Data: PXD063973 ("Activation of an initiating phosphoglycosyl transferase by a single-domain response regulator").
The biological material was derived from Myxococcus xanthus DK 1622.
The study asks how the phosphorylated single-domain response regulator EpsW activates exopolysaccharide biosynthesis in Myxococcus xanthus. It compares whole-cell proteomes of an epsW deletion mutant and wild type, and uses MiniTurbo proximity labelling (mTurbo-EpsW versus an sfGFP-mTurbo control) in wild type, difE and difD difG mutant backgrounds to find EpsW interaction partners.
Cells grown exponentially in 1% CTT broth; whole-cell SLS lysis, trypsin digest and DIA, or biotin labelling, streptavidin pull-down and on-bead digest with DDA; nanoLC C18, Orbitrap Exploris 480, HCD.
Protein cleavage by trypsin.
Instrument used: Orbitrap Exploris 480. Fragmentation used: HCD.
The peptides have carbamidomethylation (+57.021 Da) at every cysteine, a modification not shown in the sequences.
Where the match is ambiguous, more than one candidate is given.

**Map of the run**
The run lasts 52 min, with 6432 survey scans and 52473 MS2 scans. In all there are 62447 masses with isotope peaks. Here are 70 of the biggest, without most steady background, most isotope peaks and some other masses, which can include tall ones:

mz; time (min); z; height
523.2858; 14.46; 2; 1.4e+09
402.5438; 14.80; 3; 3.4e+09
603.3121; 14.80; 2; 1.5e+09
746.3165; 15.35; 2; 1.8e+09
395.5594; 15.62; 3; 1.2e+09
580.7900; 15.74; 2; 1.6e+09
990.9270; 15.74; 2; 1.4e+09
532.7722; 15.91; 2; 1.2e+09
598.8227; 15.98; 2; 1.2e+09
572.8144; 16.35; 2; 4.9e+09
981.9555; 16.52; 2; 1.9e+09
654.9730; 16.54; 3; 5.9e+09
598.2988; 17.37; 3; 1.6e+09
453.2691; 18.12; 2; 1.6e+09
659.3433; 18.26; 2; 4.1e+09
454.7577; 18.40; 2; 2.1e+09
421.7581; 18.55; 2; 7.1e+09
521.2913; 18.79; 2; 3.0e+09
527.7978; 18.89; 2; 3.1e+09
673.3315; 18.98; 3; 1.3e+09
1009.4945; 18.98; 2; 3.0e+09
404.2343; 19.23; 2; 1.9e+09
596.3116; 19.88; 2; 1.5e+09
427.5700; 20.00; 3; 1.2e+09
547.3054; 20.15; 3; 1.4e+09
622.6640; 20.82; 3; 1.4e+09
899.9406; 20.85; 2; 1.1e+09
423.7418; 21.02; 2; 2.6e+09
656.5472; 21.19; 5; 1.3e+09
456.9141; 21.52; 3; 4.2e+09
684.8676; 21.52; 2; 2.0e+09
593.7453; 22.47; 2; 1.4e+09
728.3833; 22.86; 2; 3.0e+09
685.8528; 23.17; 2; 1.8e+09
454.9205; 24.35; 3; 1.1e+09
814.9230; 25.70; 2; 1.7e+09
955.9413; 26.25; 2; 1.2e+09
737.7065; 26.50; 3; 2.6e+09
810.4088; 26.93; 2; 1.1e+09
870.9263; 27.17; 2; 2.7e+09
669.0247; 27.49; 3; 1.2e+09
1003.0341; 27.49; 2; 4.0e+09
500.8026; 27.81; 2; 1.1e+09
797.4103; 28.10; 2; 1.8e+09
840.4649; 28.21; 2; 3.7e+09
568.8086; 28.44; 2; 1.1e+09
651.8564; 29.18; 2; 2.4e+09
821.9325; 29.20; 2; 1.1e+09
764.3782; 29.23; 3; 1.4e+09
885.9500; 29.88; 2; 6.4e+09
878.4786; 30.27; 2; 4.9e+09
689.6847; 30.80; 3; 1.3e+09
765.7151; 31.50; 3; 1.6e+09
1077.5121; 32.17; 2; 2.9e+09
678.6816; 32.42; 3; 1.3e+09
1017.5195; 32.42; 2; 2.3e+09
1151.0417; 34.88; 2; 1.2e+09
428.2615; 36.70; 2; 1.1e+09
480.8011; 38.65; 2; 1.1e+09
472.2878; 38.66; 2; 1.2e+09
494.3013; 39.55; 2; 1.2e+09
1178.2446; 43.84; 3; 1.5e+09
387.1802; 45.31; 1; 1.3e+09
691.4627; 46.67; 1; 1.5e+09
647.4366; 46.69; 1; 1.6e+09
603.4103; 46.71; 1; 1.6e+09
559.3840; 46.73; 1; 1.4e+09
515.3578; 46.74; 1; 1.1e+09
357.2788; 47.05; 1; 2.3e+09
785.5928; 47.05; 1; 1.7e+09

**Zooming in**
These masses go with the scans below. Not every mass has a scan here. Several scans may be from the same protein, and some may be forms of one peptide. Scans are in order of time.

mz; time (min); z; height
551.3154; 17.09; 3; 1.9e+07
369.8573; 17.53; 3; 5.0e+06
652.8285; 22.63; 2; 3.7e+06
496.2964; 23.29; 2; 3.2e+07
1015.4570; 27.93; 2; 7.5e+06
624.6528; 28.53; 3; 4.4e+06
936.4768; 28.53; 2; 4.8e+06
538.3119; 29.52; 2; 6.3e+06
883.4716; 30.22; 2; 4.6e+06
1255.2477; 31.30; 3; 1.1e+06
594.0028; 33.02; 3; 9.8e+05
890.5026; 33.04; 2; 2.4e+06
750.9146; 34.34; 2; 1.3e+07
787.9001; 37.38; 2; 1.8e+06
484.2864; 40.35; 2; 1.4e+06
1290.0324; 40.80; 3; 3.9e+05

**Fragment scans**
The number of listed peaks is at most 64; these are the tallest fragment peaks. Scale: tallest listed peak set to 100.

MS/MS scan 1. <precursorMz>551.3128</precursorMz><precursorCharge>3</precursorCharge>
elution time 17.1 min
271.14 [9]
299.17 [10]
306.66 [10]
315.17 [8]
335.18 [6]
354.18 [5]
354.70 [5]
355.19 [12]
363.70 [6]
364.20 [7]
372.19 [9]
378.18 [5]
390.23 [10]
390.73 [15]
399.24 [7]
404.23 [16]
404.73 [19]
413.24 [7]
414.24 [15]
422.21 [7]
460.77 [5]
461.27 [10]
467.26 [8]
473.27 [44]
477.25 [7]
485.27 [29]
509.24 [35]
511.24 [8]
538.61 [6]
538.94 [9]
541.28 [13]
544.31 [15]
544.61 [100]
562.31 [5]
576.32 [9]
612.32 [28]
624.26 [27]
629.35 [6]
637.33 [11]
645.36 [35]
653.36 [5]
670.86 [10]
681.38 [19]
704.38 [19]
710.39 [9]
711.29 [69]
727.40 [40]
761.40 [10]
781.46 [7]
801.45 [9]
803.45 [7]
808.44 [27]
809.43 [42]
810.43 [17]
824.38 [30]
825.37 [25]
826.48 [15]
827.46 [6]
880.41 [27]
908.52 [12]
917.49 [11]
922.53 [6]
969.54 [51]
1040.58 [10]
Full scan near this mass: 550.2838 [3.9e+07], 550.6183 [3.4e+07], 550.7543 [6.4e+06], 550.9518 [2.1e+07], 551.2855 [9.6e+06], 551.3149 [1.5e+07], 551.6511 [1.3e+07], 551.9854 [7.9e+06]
Matched peaks:
* 473.27 = y5
* 544.31 = y6 +A
* 645.36 = y7 +T
* 801.45 = y9 +GV
* 969.54 = y11 +PA
* 485.27 = y11++
* 1040.58 = y12 +A
* 670.86 = y15++ +GDK
* 727.40 = y16++ +L
* 390.73 = b8++
* 908.52 = b10 +AG
* 364.20 = y8-NH3++
* 576.32 = y13-NH3++
* 372.19 = internal-GDKA
* 414.24 = internal-LGDK
Possible sequences: {"VVLGDKAPAGVTAPAASK": "90%"}
From: Peptidyl-prolyl cis-trans isomerase (MXAN_3763, Q1D5X8)

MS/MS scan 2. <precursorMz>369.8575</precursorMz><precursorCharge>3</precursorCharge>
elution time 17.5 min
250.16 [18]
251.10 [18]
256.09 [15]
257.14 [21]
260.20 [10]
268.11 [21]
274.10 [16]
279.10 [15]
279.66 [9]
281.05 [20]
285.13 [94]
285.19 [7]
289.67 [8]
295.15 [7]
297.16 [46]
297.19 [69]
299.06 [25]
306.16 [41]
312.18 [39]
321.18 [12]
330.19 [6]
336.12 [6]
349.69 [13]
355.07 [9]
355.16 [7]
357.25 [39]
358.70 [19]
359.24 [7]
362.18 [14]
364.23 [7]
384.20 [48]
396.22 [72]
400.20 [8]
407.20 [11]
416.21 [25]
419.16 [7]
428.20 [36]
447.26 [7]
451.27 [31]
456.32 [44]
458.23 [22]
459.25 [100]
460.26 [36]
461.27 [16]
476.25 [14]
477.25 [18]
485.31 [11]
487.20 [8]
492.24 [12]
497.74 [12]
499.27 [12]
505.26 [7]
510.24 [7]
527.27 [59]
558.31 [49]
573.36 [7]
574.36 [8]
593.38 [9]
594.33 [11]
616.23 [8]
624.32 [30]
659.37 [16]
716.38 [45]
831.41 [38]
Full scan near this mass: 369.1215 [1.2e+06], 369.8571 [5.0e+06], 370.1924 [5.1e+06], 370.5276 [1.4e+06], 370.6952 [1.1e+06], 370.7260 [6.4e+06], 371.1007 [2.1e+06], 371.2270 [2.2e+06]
Matched peaks:
* 312.18 = y2 +HR
* 459.25 = y3 +F
* 558.31 = y4 +V
* 279.66 = y4++
* 659.37 = y5 +T
* 330.19 = y5++
* 716.38 = y6 +G
* 358.70 = y6++
* 831.41 = y7 +D
* 416.21 = y7++
* 497.74 = y8++ +Y
* 295.15 = y2-NH3
* 321.18 = y5-H2O++
* 349.69 = y6-H2O++
* 407.20 = y7-H2O++
* 256.09 = internal-DGT-H2O
* 274.10 = internal-DGT
* 336.12 = internal-YDG
* 384.20 = internal-VFH
Possible sequences: {"LYDGTVFHR": "99%"}
From: Peptidyl-prolyl cis-trans isomerase (MXAN_3763, Q1D5X8)

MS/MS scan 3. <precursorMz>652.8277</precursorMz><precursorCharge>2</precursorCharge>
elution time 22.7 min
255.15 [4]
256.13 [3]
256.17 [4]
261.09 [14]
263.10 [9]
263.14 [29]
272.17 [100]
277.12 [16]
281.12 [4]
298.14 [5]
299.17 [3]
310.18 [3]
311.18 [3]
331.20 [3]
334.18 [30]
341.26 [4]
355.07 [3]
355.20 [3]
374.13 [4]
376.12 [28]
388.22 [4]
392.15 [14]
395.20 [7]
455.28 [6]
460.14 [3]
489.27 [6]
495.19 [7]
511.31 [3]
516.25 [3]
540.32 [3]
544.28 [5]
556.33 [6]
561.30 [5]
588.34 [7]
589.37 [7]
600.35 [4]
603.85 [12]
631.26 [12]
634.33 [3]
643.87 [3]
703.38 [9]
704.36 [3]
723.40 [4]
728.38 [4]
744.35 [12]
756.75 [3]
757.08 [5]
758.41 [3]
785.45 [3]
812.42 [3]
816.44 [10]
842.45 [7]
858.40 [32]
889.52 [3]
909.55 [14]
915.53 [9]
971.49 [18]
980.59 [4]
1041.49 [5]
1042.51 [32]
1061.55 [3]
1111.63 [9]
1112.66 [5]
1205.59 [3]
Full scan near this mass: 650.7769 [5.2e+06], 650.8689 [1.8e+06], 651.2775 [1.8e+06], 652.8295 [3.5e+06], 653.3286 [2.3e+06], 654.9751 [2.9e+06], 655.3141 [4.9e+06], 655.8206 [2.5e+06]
Matched peaks:
* 272.17 = y2 +PR
* 516.25 = y4 +ED
* 631.26 = y5 +D
* 744.35 = y6 +I
* 858.40 = y7 +N
* 971.49 = y8 +L
* 1042.51 = y9 +A
* 1205.59 = y10 +Y
* 263.14 = b2 +VY
* 334.18 = b3 +A
* 561.30 = b5 +LN
* 255.15 = y2-NH3
* 544.28 = b5-NH3
* 299.17 = internal-ALN
Possible sequences: {"VYALNIDEDPR": "99%"}
From: Thioredoxin family protein (MXAN_1913, Q1DB16)

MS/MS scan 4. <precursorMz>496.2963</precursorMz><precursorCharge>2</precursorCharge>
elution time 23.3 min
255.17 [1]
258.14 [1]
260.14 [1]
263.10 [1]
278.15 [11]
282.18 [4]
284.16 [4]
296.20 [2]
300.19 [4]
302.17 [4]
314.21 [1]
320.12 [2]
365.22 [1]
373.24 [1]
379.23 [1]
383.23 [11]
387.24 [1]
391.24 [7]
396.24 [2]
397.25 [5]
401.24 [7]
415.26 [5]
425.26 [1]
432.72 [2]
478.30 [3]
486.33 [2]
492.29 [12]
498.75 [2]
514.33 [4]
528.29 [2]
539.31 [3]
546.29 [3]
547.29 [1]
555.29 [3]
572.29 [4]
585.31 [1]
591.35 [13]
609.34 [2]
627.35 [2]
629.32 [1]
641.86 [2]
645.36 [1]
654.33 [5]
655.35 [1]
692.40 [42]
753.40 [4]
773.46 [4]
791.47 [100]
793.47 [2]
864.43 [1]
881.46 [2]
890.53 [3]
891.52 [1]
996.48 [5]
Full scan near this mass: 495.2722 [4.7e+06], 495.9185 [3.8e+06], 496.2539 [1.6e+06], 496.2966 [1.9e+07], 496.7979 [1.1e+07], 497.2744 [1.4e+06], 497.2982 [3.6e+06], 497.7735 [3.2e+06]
Matched peaks:
* 278.15 = y2 +MK
* 391.24 = y3 +I
* 492.29 = y4 +T
* 591.35 = y5 +V
* 692.40 = y6 +T
* 791.47 = y7 +V
* 396.24 = y7++
* 890.53 = y8 +V
* 300.19 = b3 +TVV
* 401.24 = b4 +T
* 260.14 = y2-H2O
* 773.46 = y7-H2O
* 387.24 = y7-H2O++
* 282.18 = b3-H2O
* 383.23 = b4-H2O
* 284.16 = internal-TVT-H2O
* 296.20 = internal-VTI-H2O
* 302.17 = internal-TVT
* 314.21 = internal-VTI
* 415.26 = internal-TVTI
Possible sequences: {"TVVTVTIMK": "99%"}
From: Uncharacterized protein (MXAN_5047, Q1D2C1)

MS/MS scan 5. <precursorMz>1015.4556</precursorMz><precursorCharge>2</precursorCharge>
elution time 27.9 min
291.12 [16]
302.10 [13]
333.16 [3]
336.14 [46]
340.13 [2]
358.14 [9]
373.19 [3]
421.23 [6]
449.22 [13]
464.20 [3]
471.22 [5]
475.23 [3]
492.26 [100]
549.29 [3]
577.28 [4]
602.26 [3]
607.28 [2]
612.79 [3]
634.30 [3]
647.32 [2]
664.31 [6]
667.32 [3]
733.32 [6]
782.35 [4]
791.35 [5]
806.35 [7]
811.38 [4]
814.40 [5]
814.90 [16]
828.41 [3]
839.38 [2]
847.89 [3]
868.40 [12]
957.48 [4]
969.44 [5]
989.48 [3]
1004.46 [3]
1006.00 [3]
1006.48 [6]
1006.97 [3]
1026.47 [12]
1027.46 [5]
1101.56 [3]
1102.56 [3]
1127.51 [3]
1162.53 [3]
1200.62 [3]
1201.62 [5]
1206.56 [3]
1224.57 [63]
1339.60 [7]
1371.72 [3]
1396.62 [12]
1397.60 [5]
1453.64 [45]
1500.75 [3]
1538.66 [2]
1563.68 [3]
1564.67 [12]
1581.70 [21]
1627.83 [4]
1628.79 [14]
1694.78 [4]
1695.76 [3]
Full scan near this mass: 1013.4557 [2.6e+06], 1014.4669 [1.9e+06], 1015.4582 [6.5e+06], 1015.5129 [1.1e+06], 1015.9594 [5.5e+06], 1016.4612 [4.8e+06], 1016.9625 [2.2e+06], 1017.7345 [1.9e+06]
Matched peaks:
* 492.26 = y4
* 607.28 = y5 +D
* 664.31 = y6 +G
* 811.38 = y7 +F
* 868.40 = y8 +G
* 969.44 = y9 +T
* 1026.47 = y10 +G
* 1127.51 = y11 +T
* 1224.57 = y12 +P
* 612.79 = y12++
* 1339.60 = y13 +D
* 1396.62 = y14 +G
* 1453.64 = y15 +G
* 1581.70 = y16 +Q
* 791.35 = y16++
* 1694.78 = y17 +I
* 847.89 = y17++
* 336.14 = b3 +GFM
* 449.22 = b4 +I
* 577.28 = b5 +Q
* 634.30 = b6 +G
* 806.35 = b8 +GD
* 1004.46 = b10 +PT
* 1162.53 = b12 +GT
* 1538.66 = b16
* 475.23 = y4-NH3
* 1206.56 = y12-H2O
* 1563.68 = y16-H2O
* 1564.67 = y16-NH3
* 782.35 = y16-H2O++
* 839.38 = y17-NH3++
* 421.23 = a4
* 549.29 = a5
* 358.14 = internal-QGGD
Possible sequences: {"GFMIQGGDPTGTGFGDPGYR": "99%"}
From: Peptidyl-prolyl cis-trans isomerase (MXAN_3763, Q1D5X8)

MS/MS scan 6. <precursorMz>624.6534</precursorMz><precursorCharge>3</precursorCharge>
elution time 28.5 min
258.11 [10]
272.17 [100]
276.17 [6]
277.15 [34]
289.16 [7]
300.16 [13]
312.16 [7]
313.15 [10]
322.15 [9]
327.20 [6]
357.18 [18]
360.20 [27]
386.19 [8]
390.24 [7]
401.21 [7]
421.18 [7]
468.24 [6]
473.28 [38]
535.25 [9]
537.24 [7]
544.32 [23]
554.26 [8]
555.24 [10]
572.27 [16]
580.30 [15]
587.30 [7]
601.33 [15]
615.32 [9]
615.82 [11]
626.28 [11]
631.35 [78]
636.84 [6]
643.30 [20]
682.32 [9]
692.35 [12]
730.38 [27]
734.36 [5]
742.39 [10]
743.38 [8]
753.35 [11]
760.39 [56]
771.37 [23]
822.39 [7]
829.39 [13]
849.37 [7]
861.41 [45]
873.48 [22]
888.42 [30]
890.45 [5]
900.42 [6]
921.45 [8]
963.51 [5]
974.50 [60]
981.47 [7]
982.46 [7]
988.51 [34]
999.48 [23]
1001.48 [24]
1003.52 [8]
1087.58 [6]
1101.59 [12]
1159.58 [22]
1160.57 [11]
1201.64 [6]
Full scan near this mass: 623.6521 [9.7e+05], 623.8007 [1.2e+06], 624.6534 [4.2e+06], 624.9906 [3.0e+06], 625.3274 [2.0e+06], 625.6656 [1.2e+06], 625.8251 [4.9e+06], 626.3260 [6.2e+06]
Matched peaks:
* 289.16 = y2 +NR
* 360.20 = y3 +A
* 473.28 = y4 +L
* 544.32 = y5 +A
* 631.35 = y6 +S
* 760.39 = y7 +E
* 873.48 = y8 +L
* 988.51 = y9 +D
* 1101.59 = y10 +L
* 615.32 = y11++ +Q
* 258.11 = b2 +QE
* 357.18 = b3 +V
* 572.27 = b5 +NT
* 643.30 = b6 +A
* 771.37 = b7 +Q
* 999.48 = b9 +LD
* 742.39 = y7-H2O
* 743.38 = y7-NH3
* 554.26 = b5-H2O
* 555.24 = b5-NH3
* 626.28 = b6-NH3
* 753.35 = b7-H2O
* 981.47 = b9-H2O
* 982.46 = b9-NH3
* 615.82 = y11++ 13C
Possible sequences: {"QEVNTAQLDLESALANR": "99%"}
From: Outer membrane efflux protein domain protein (MXAN_6487, Q1CYB4)

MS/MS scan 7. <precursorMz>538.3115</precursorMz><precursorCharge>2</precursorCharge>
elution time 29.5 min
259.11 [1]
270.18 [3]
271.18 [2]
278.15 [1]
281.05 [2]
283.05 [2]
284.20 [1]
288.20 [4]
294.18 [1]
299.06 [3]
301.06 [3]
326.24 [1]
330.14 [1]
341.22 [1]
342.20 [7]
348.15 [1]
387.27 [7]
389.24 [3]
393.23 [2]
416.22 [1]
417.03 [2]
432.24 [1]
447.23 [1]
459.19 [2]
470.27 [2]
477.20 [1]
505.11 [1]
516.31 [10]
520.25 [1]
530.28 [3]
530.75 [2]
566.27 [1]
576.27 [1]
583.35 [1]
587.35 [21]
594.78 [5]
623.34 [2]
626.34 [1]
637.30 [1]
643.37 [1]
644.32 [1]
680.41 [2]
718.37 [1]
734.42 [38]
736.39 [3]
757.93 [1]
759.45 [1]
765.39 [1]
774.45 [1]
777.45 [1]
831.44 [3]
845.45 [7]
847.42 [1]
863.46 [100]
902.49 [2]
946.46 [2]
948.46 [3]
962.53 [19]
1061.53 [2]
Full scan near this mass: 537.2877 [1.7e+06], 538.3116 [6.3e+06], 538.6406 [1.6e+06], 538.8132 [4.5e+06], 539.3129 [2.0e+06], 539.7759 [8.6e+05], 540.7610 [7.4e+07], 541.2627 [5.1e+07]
Matched peaks:
* 288.20 = y2 +LR
* 387.27 = y3 +V
* 516.31 = y4 +E
* 587.35 = y5 +A
* 294.18 = y5++
* 734.42 = y6 +F
* 863.46 = y7 +E
* 432.24 = y7++
* 962.53 = y8 +V
* 342.20 = b3 +IVE
* 271.18 = y2-NH3
* 845.45 = y7-H2O
* 447.23 = internal-VEFA
* 477.20 = internal-EFAE
Possible sequences: {"IVEFAEVLR": "99%"}
From: VWA domain-containing protein (MXAN_3786, Q1D5V5)

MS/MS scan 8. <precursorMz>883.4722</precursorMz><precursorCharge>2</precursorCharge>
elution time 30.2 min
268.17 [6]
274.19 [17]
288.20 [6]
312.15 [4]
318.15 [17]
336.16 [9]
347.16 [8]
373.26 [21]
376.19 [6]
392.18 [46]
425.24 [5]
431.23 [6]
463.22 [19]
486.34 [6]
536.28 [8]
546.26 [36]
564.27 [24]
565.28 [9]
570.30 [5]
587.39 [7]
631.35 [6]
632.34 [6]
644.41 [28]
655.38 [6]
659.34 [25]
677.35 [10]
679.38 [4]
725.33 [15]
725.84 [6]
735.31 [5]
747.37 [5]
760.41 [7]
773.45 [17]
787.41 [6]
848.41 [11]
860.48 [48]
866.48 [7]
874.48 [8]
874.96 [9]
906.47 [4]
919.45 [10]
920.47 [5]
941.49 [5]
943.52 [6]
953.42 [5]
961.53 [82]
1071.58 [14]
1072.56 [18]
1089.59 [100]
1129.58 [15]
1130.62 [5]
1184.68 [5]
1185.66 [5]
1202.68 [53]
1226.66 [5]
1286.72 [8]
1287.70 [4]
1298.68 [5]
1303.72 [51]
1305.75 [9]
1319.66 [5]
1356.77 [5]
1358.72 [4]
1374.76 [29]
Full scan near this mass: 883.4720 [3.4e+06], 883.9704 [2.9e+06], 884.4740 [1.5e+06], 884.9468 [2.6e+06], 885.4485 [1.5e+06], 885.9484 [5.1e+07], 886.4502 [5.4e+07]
Matched peaks:
* 274.19 = y2 +VR
* 373.26 = y3 +V
* 486.34 = y4 +I
* 587.39 = y5 +T
* 644.41 = y6 +G
* 773.45 = y7 +E
* 860.48 = y8 +S
* 961.53 = y9 +T
* 1089.59 = y10 +Q
* 1202.68 = y11 +L
* 1303.72 = y12 +T
* 1374.76 = y13 +A
* 392.18 = b3 +DLY
* 463.22 = b4 +A
* 564.27 = b5 +T
* 677.35 = b6 +L
* 906.47 = b8 +QT
* 943.52 = y9-H2O
* 1071.58 = y10-H2O
* 1072.56 = y10-NH3
* 1184.68 = y11-H2O
* 1185.66 = y11-NH3
* 679.38 = y13-NH3++
* 760.41 = y14-H2O++
* 546.26 = b5-H2O
* 659.34 = b6-H2O
* 874.96 = precursor-NH3++
* 318.15 = internal-YAT-H2O
* 336.16 = internal-YAT
Possible sequences: {"DLYATLQTSEGTIVVR": "99%"}
From: Peptidyl-prolyl cis-trans isomerase (MXAN_3763, Q1D5X8)

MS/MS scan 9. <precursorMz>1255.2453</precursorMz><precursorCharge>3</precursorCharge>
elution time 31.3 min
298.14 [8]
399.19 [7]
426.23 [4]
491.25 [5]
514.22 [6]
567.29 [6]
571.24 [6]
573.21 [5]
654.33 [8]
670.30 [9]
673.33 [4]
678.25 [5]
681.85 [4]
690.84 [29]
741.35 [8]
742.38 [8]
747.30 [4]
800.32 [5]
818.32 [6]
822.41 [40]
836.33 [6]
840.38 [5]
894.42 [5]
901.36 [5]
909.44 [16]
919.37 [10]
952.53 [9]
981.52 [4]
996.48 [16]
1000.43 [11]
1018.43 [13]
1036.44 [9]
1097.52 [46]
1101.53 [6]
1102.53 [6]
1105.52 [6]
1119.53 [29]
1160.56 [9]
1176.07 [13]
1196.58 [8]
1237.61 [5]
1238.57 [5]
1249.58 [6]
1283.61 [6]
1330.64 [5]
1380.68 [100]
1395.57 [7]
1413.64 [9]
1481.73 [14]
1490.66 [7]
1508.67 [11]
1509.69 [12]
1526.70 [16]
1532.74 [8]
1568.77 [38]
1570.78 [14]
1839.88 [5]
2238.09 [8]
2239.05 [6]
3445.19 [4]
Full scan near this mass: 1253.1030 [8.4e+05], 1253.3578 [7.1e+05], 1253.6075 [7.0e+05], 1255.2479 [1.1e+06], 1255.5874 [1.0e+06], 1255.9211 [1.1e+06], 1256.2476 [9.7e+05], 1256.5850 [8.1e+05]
Matched peaks:
* 567.29 = y5
* 654.33 = y6 +S
* 822.41 = y8 +PA
* 909.44 = y9 +S
* 996.48 = y10 +S
* 1097.52 = y11 +T
* 1196.58 = y12 +V
* 1283.61 = y13 +S
* 1380.68 = y14 +P
* 690.84 = y14++
* 1481.73 = y15 +T
* 741.35 = y15++
* 1568.77 = y16 +S
* 1839.88 = y19 +DGV
* 2238.09 = y23
* 1119.53 = y23++
* 1176.07 = y24++ +L
* 678.25 = b7
* 836.33 = b9 +GT
* 1036.44 = b11 +TV
* 1526.70 = b15
* 681.85 = y14-H2O++
* 573.21 = b6-H2O
* 818.32 = b9-H2O
* 919.37 = b10-H2O
* 1018.43 = b11-H2O
* 1395.57 = b14-H2O
* 1508.67 = b15-H2O
* 1249.58 = precursor-NH3+++
* 298.14 = internal-PEA
* 399.19 = internal-PEAT
* 491.25 = internal-TFEL
* 514.22 = internal-PEATD
* 571.24 = internal-PEATDG
Possible sequences: {"TTSDDASGTTVTFELPEATDGVSTPSVTSSPASGSTFR": "90%"}
From: Kelch motif/HYR domain protein (MXAN_6245, Q1CYZ9)

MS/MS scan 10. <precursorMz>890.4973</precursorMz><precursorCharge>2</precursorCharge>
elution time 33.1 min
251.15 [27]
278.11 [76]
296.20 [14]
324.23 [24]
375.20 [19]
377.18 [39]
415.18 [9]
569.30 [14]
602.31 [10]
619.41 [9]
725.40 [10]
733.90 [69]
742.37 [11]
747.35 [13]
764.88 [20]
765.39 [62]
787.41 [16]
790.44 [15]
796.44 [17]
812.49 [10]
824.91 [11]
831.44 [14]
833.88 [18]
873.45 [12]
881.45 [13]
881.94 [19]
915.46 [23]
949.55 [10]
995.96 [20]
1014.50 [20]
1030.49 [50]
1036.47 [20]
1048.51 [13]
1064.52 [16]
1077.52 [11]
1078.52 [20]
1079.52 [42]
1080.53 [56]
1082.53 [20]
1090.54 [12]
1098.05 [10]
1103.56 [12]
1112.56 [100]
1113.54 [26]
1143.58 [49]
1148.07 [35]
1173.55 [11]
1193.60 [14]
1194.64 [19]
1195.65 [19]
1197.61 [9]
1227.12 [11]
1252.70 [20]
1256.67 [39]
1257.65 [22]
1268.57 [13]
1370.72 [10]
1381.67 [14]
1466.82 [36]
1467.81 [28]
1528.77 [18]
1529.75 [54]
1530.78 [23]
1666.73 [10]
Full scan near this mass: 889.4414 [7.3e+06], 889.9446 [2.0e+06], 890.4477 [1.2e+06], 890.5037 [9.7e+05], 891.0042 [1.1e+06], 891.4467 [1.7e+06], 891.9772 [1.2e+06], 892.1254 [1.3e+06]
Matched peaks:
* 375.20 = y3 +AER
* 787.41 = y7
* 915.46 = y8 +Q
* 1030.49 = y9 +D
* 1143.58 = y10 +L
* 1256.67 = y11 +L
* 1466.82 = y13 +PI
* 733.90 = y13++
* 790.44 = y14++ +L
* 725.40 = y13-NH3++
* 296.20 = b3-H2O
* 619.41 = b6-H2O
* 324.23 = internal-LPI
Possible sequences: {"VTLPILLDQNAQVAER": "90%"}
From: Thioredoxin family protein (MXAN_1913, Q1DB16)

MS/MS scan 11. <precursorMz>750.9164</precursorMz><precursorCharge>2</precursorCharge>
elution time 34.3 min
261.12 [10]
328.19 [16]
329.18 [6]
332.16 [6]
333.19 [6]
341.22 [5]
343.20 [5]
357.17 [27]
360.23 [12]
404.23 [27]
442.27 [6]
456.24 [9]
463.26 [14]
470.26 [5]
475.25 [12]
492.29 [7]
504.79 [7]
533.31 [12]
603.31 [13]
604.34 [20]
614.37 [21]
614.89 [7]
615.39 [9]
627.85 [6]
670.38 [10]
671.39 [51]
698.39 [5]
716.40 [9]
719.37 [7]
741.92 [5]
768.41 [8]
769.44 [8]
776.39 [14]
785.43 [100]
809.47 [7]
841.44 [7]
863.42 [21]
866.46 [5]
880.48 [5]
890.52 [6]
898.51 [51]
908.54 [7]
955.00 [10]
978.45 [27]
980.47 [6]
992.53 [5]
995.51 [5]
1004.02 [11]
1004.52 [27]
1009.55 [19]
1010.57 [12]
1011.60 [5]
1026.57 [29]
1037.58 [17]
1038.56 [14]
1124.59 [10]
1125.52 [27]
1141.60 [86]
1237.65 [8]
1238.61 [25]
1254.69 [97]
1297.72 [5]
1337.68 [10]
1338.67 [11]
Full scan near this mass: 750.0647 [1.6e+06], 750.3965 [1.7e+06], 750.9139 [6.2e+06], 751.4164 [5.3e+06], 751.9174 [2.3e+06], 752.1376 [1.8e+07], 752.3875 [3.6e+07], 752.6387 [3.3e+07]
Matched peaks:
* 404.23 = y3 +WAK
* 614.37 = y5 +PL
* 671.39 = y6 +G
* 785.43 = y7 +N
* 898.51 = y8 +I
* 1026.57 = y9 +Q
* 1141.60 = y10 +D
* 1254.69 = y11 +L
* 627.85 = y11++
* 360.23 = b3 +FVL
* 475.25 = b4 +D
* 603.31 = b5 +Q
* 716.40 = b6 +I
* 768.41 = y7-NH3
* 1009.55 = y9-NH3
* 1237.65 = y11-NH3
* 698.39 = b6-H2O
* 1337.68 = b12-NH3
* 328.19 = internal-VLD
* 357.17 = internal-LDQ
* 470.26 = internal-LDQI
Possible sequences: {"FVLDQINGPLWAK": "99%"}
From: Uncharacterized protein (MXAN_5047, Q1D2C1)
Another precursor seems to contribute: IQVDLVDKVLFDSGDASISAR, charge 3, m/z 750.06; its peaks: y3 333.19, b3 341.22, b4 456.24, y5 533.31, y6 604.34, y8 776.39, y9 863.42, y10 978.45, y11 1125.52

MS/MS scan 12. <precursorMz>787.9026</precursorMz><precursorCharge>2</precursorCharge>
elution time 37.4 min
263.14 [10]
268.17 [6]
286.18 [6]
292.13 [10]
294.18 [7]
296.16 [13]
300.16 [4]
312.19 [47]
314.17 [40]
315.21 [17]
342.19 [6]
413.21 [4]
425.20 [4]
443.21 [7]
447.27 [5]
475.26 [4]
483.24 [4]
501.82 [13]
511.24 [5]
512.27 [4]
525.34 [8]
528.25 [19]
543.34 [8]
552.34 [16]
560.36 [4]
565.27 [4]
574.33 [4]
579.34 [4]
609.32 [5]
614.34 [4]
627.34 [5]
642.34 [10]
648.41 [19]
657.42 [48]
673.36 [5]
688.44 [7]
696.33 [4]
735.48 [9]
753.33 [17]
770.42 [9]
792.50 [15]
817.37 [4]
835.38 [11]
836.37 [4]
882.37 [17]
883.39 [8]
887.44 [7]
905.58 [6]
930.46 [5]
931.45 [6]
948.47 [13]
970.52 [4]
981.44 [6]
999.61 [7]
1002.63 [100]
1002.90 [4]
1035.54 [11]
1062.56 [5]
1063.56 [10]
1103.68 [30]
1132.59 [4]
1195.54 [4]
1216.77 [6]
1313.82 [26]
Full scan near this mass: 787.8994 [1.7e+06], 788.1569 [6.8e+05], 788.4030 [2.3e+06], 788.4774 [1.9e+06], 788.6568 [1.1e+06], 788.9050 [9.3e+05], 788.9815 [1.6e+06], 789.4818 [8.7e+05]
Matched peaks:
* 314.17 = y3 +PTP
* 443.21 = y4 +E
* 627.34 = y6 +LA
* 292.13 = b2 +YQ
* 835.38 = b7
* 948.47 = b8 +L
* 1132.59 = b10 +LA
* 296.16 = y3-H2O
* 425.20 = y4-H2O
* 609.32 = y6-H2O
* 817.37 = b7-H2O
* 930.46 = b8-H2O
* 931.45 = b8-NH3
Possible sequences: {"YQTELEALLAEPTP": "90%"}
From: Thioredoxin family protein (MXAN_1913, Q1DB16)

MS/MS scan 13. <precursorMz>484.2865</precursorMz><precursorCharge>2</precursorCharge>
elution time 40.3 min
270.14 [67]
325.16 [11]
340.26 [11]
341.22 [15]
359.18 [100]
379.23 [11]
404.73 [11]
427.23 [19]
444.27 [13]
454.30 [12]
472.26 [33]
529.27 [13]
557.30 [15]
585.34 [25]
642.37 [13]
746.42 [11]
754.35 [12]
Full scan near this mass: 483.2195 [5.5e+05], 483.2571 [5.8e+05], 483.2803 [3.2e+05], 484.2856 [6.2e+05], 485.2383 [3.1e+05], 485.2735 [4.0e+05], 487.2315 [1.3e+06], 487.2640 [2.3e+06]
Matched peaks: no assignments
Possible sequences: unidentified

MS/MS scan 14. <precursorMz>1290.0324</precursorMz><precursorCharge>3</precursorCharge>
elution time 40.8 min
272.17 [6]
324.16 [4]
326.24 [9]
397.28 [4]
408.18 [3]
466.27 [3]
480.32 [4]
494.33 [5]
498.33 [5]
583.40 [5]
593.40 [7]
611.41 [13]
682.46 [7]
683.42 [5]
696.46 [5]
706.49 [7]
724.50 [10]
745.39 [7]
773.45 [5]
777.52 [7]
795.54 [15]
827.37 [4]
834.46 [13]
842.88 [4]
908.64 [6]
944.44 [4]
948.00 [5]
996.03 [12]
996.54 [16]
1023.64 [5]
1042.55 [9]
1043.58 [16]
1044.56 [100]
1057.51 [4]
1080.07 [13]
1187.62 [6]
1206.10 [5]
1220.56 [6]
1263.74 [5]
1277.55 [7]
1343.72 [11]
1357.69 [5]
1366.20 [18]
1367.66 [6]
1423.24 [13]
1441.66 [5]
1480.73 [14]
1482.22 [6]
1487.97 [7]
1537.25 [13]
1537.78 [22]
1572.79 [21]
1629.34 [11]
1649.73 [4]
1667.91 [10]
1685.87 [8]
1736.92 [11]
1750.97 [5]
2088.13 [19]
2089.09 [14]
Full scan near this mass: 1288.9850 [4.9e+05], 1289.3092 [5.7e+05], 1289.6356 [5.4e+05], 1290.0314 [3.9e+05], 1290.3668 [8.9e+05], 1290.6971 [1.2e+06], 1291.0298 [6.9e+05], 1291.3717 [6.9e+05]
Matched peaks:
* 773.45 = y7
* 1343.72 = y12
* 1667.91 = y15 +PQV
* 834.46 = y15++
* 996.03 = y18++ +PPE
* 2088.13 = y19 +P
* 1044.56 = y19++
* 1080.07 = y20++ +A
* 1366.20 = y25++
* 1423.24 = y26++ +N
* 1480.73 = y27++ +D
* 1537.25 = y28++ +L
* 1572.79 = y29++ +A
* 1629.34 = y30++ +L
* 1685.87 = y31++ +L
* 326.24 = b3 +LVL
* 397.28 = b4 +A
* 498.33 = b5 +T
* 611.41 = b6 +L
* 724.50 = b7 +L
* 795.54 = b8 +A
* 1023.64 = b10 +LD
* 1357.69 = y25-NH3++
* 480.32 = b5-H2O
* 593.40 = b6-H2O
* 706.49 = b7-H2O
* 777.52 = b8-H2O
* 324.16 = internal-PPE
Possible sequences: {"LVLATLLALDNPNFDVAPPPEPQVPEKTDTGVLVER": "90%"}
From: Outer membrane efflux protein domain protein (MXAN_6487, Q1CYB4)

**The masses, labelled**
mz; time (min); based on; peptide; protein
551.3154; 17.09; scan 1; VVLGDKAPAGVTAPAASK; Peptidyl-prolyl cis-trans isomerase (Q1D5X8)
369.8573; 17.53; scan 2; LYDGTVFHR; Peptidyl-prolyl cis-trans isomerase (Q1D5X8)
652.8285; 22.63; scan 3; VYALNIDEDPR; Thioredoxin family protein (Q1DB16)
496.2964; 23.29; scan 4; TVVTVTIMK; Uncharacterized protein (Q1D2C1)
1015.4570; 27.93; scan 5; GFMIQGGDPTGTGFGDPGYR; Peptidyl-prolyl cis-trans isomerase (Q1D5X8)
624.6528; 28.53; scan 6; QEVNTAQLDLESALANR; Outer membrane efflux protein domain protein (Q1CYB4)
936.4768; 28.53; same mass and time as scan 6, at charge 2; QEVNTAQLDLESALANR; Outer membrane efflux protein domain protein (Q1CYB4)
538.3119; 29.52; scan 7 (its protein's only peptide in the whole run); IVEFAEVLR; VWA domain-containing protein (Q1D5V5) (rests on one peptide)
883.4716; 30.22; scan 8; DLYATLQTSEGTIVVR; Peptidyl-prolyl cis-trans isomerase (Q1D5X8)
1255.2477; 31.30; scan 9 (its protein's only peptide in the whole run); TTSDDASGTTVTFELPEATDGVSTPSVTSSPASGSTFR; Kelch motif/HYR domain protein (Q1CYZ9) (rests on one peptide)
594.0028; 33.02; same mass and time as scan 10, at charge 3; VTLPILLDQNAQVAER; Thioredoxin family protein (Q1DB16)
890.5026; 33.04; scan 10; VTLPILLDQNAQVAER; Thioredoxin family protein (Q1DB16)
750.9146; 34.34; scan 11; FVLDQINGPLWAK; Uncharacterized protein (Q1D2C1)
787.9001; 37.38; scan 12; YQTELEALLAEPTP; Thioredoxin family protein (Q1DB16)
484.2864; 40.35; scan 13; unlabelled; -
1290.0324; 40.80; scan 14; LVLATLLALDNPNFDVAPPPEPQVPEKTDTGVLVER; Outer membrane efflux protein domain protein (Q1CYB4)

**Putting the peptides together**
- Scans 1, 2, 5 and 8: 4 peptides of Peptidyl-prolyl cis-trans isomerase (MXAN_3763, Q1D5X8). These scans cover residues 71-86, 122-130, 134-153 and 234-251 of its 268 residues.
- Scans 3, 10 and 12: 3 peptides of Thioredoxin family protein (MXAN_1913, Q1DB16). These scans cover residues 53-63, 74-89 and 123-136 of its 136 residues.
- Scans 4 and 11: 2 peptides of Uncharacterized protein (MXAN_5047, Q1D2C1). These scans cover residues 2-10 and 30-42 of its 115 residues.
- Scans 6 and 14: 2 peptides of Outer membrane efflux protein domain protein (MXAN_6487, Q1CYB4). These scans cover residues 210-245 and 342-358 of its 467 residues.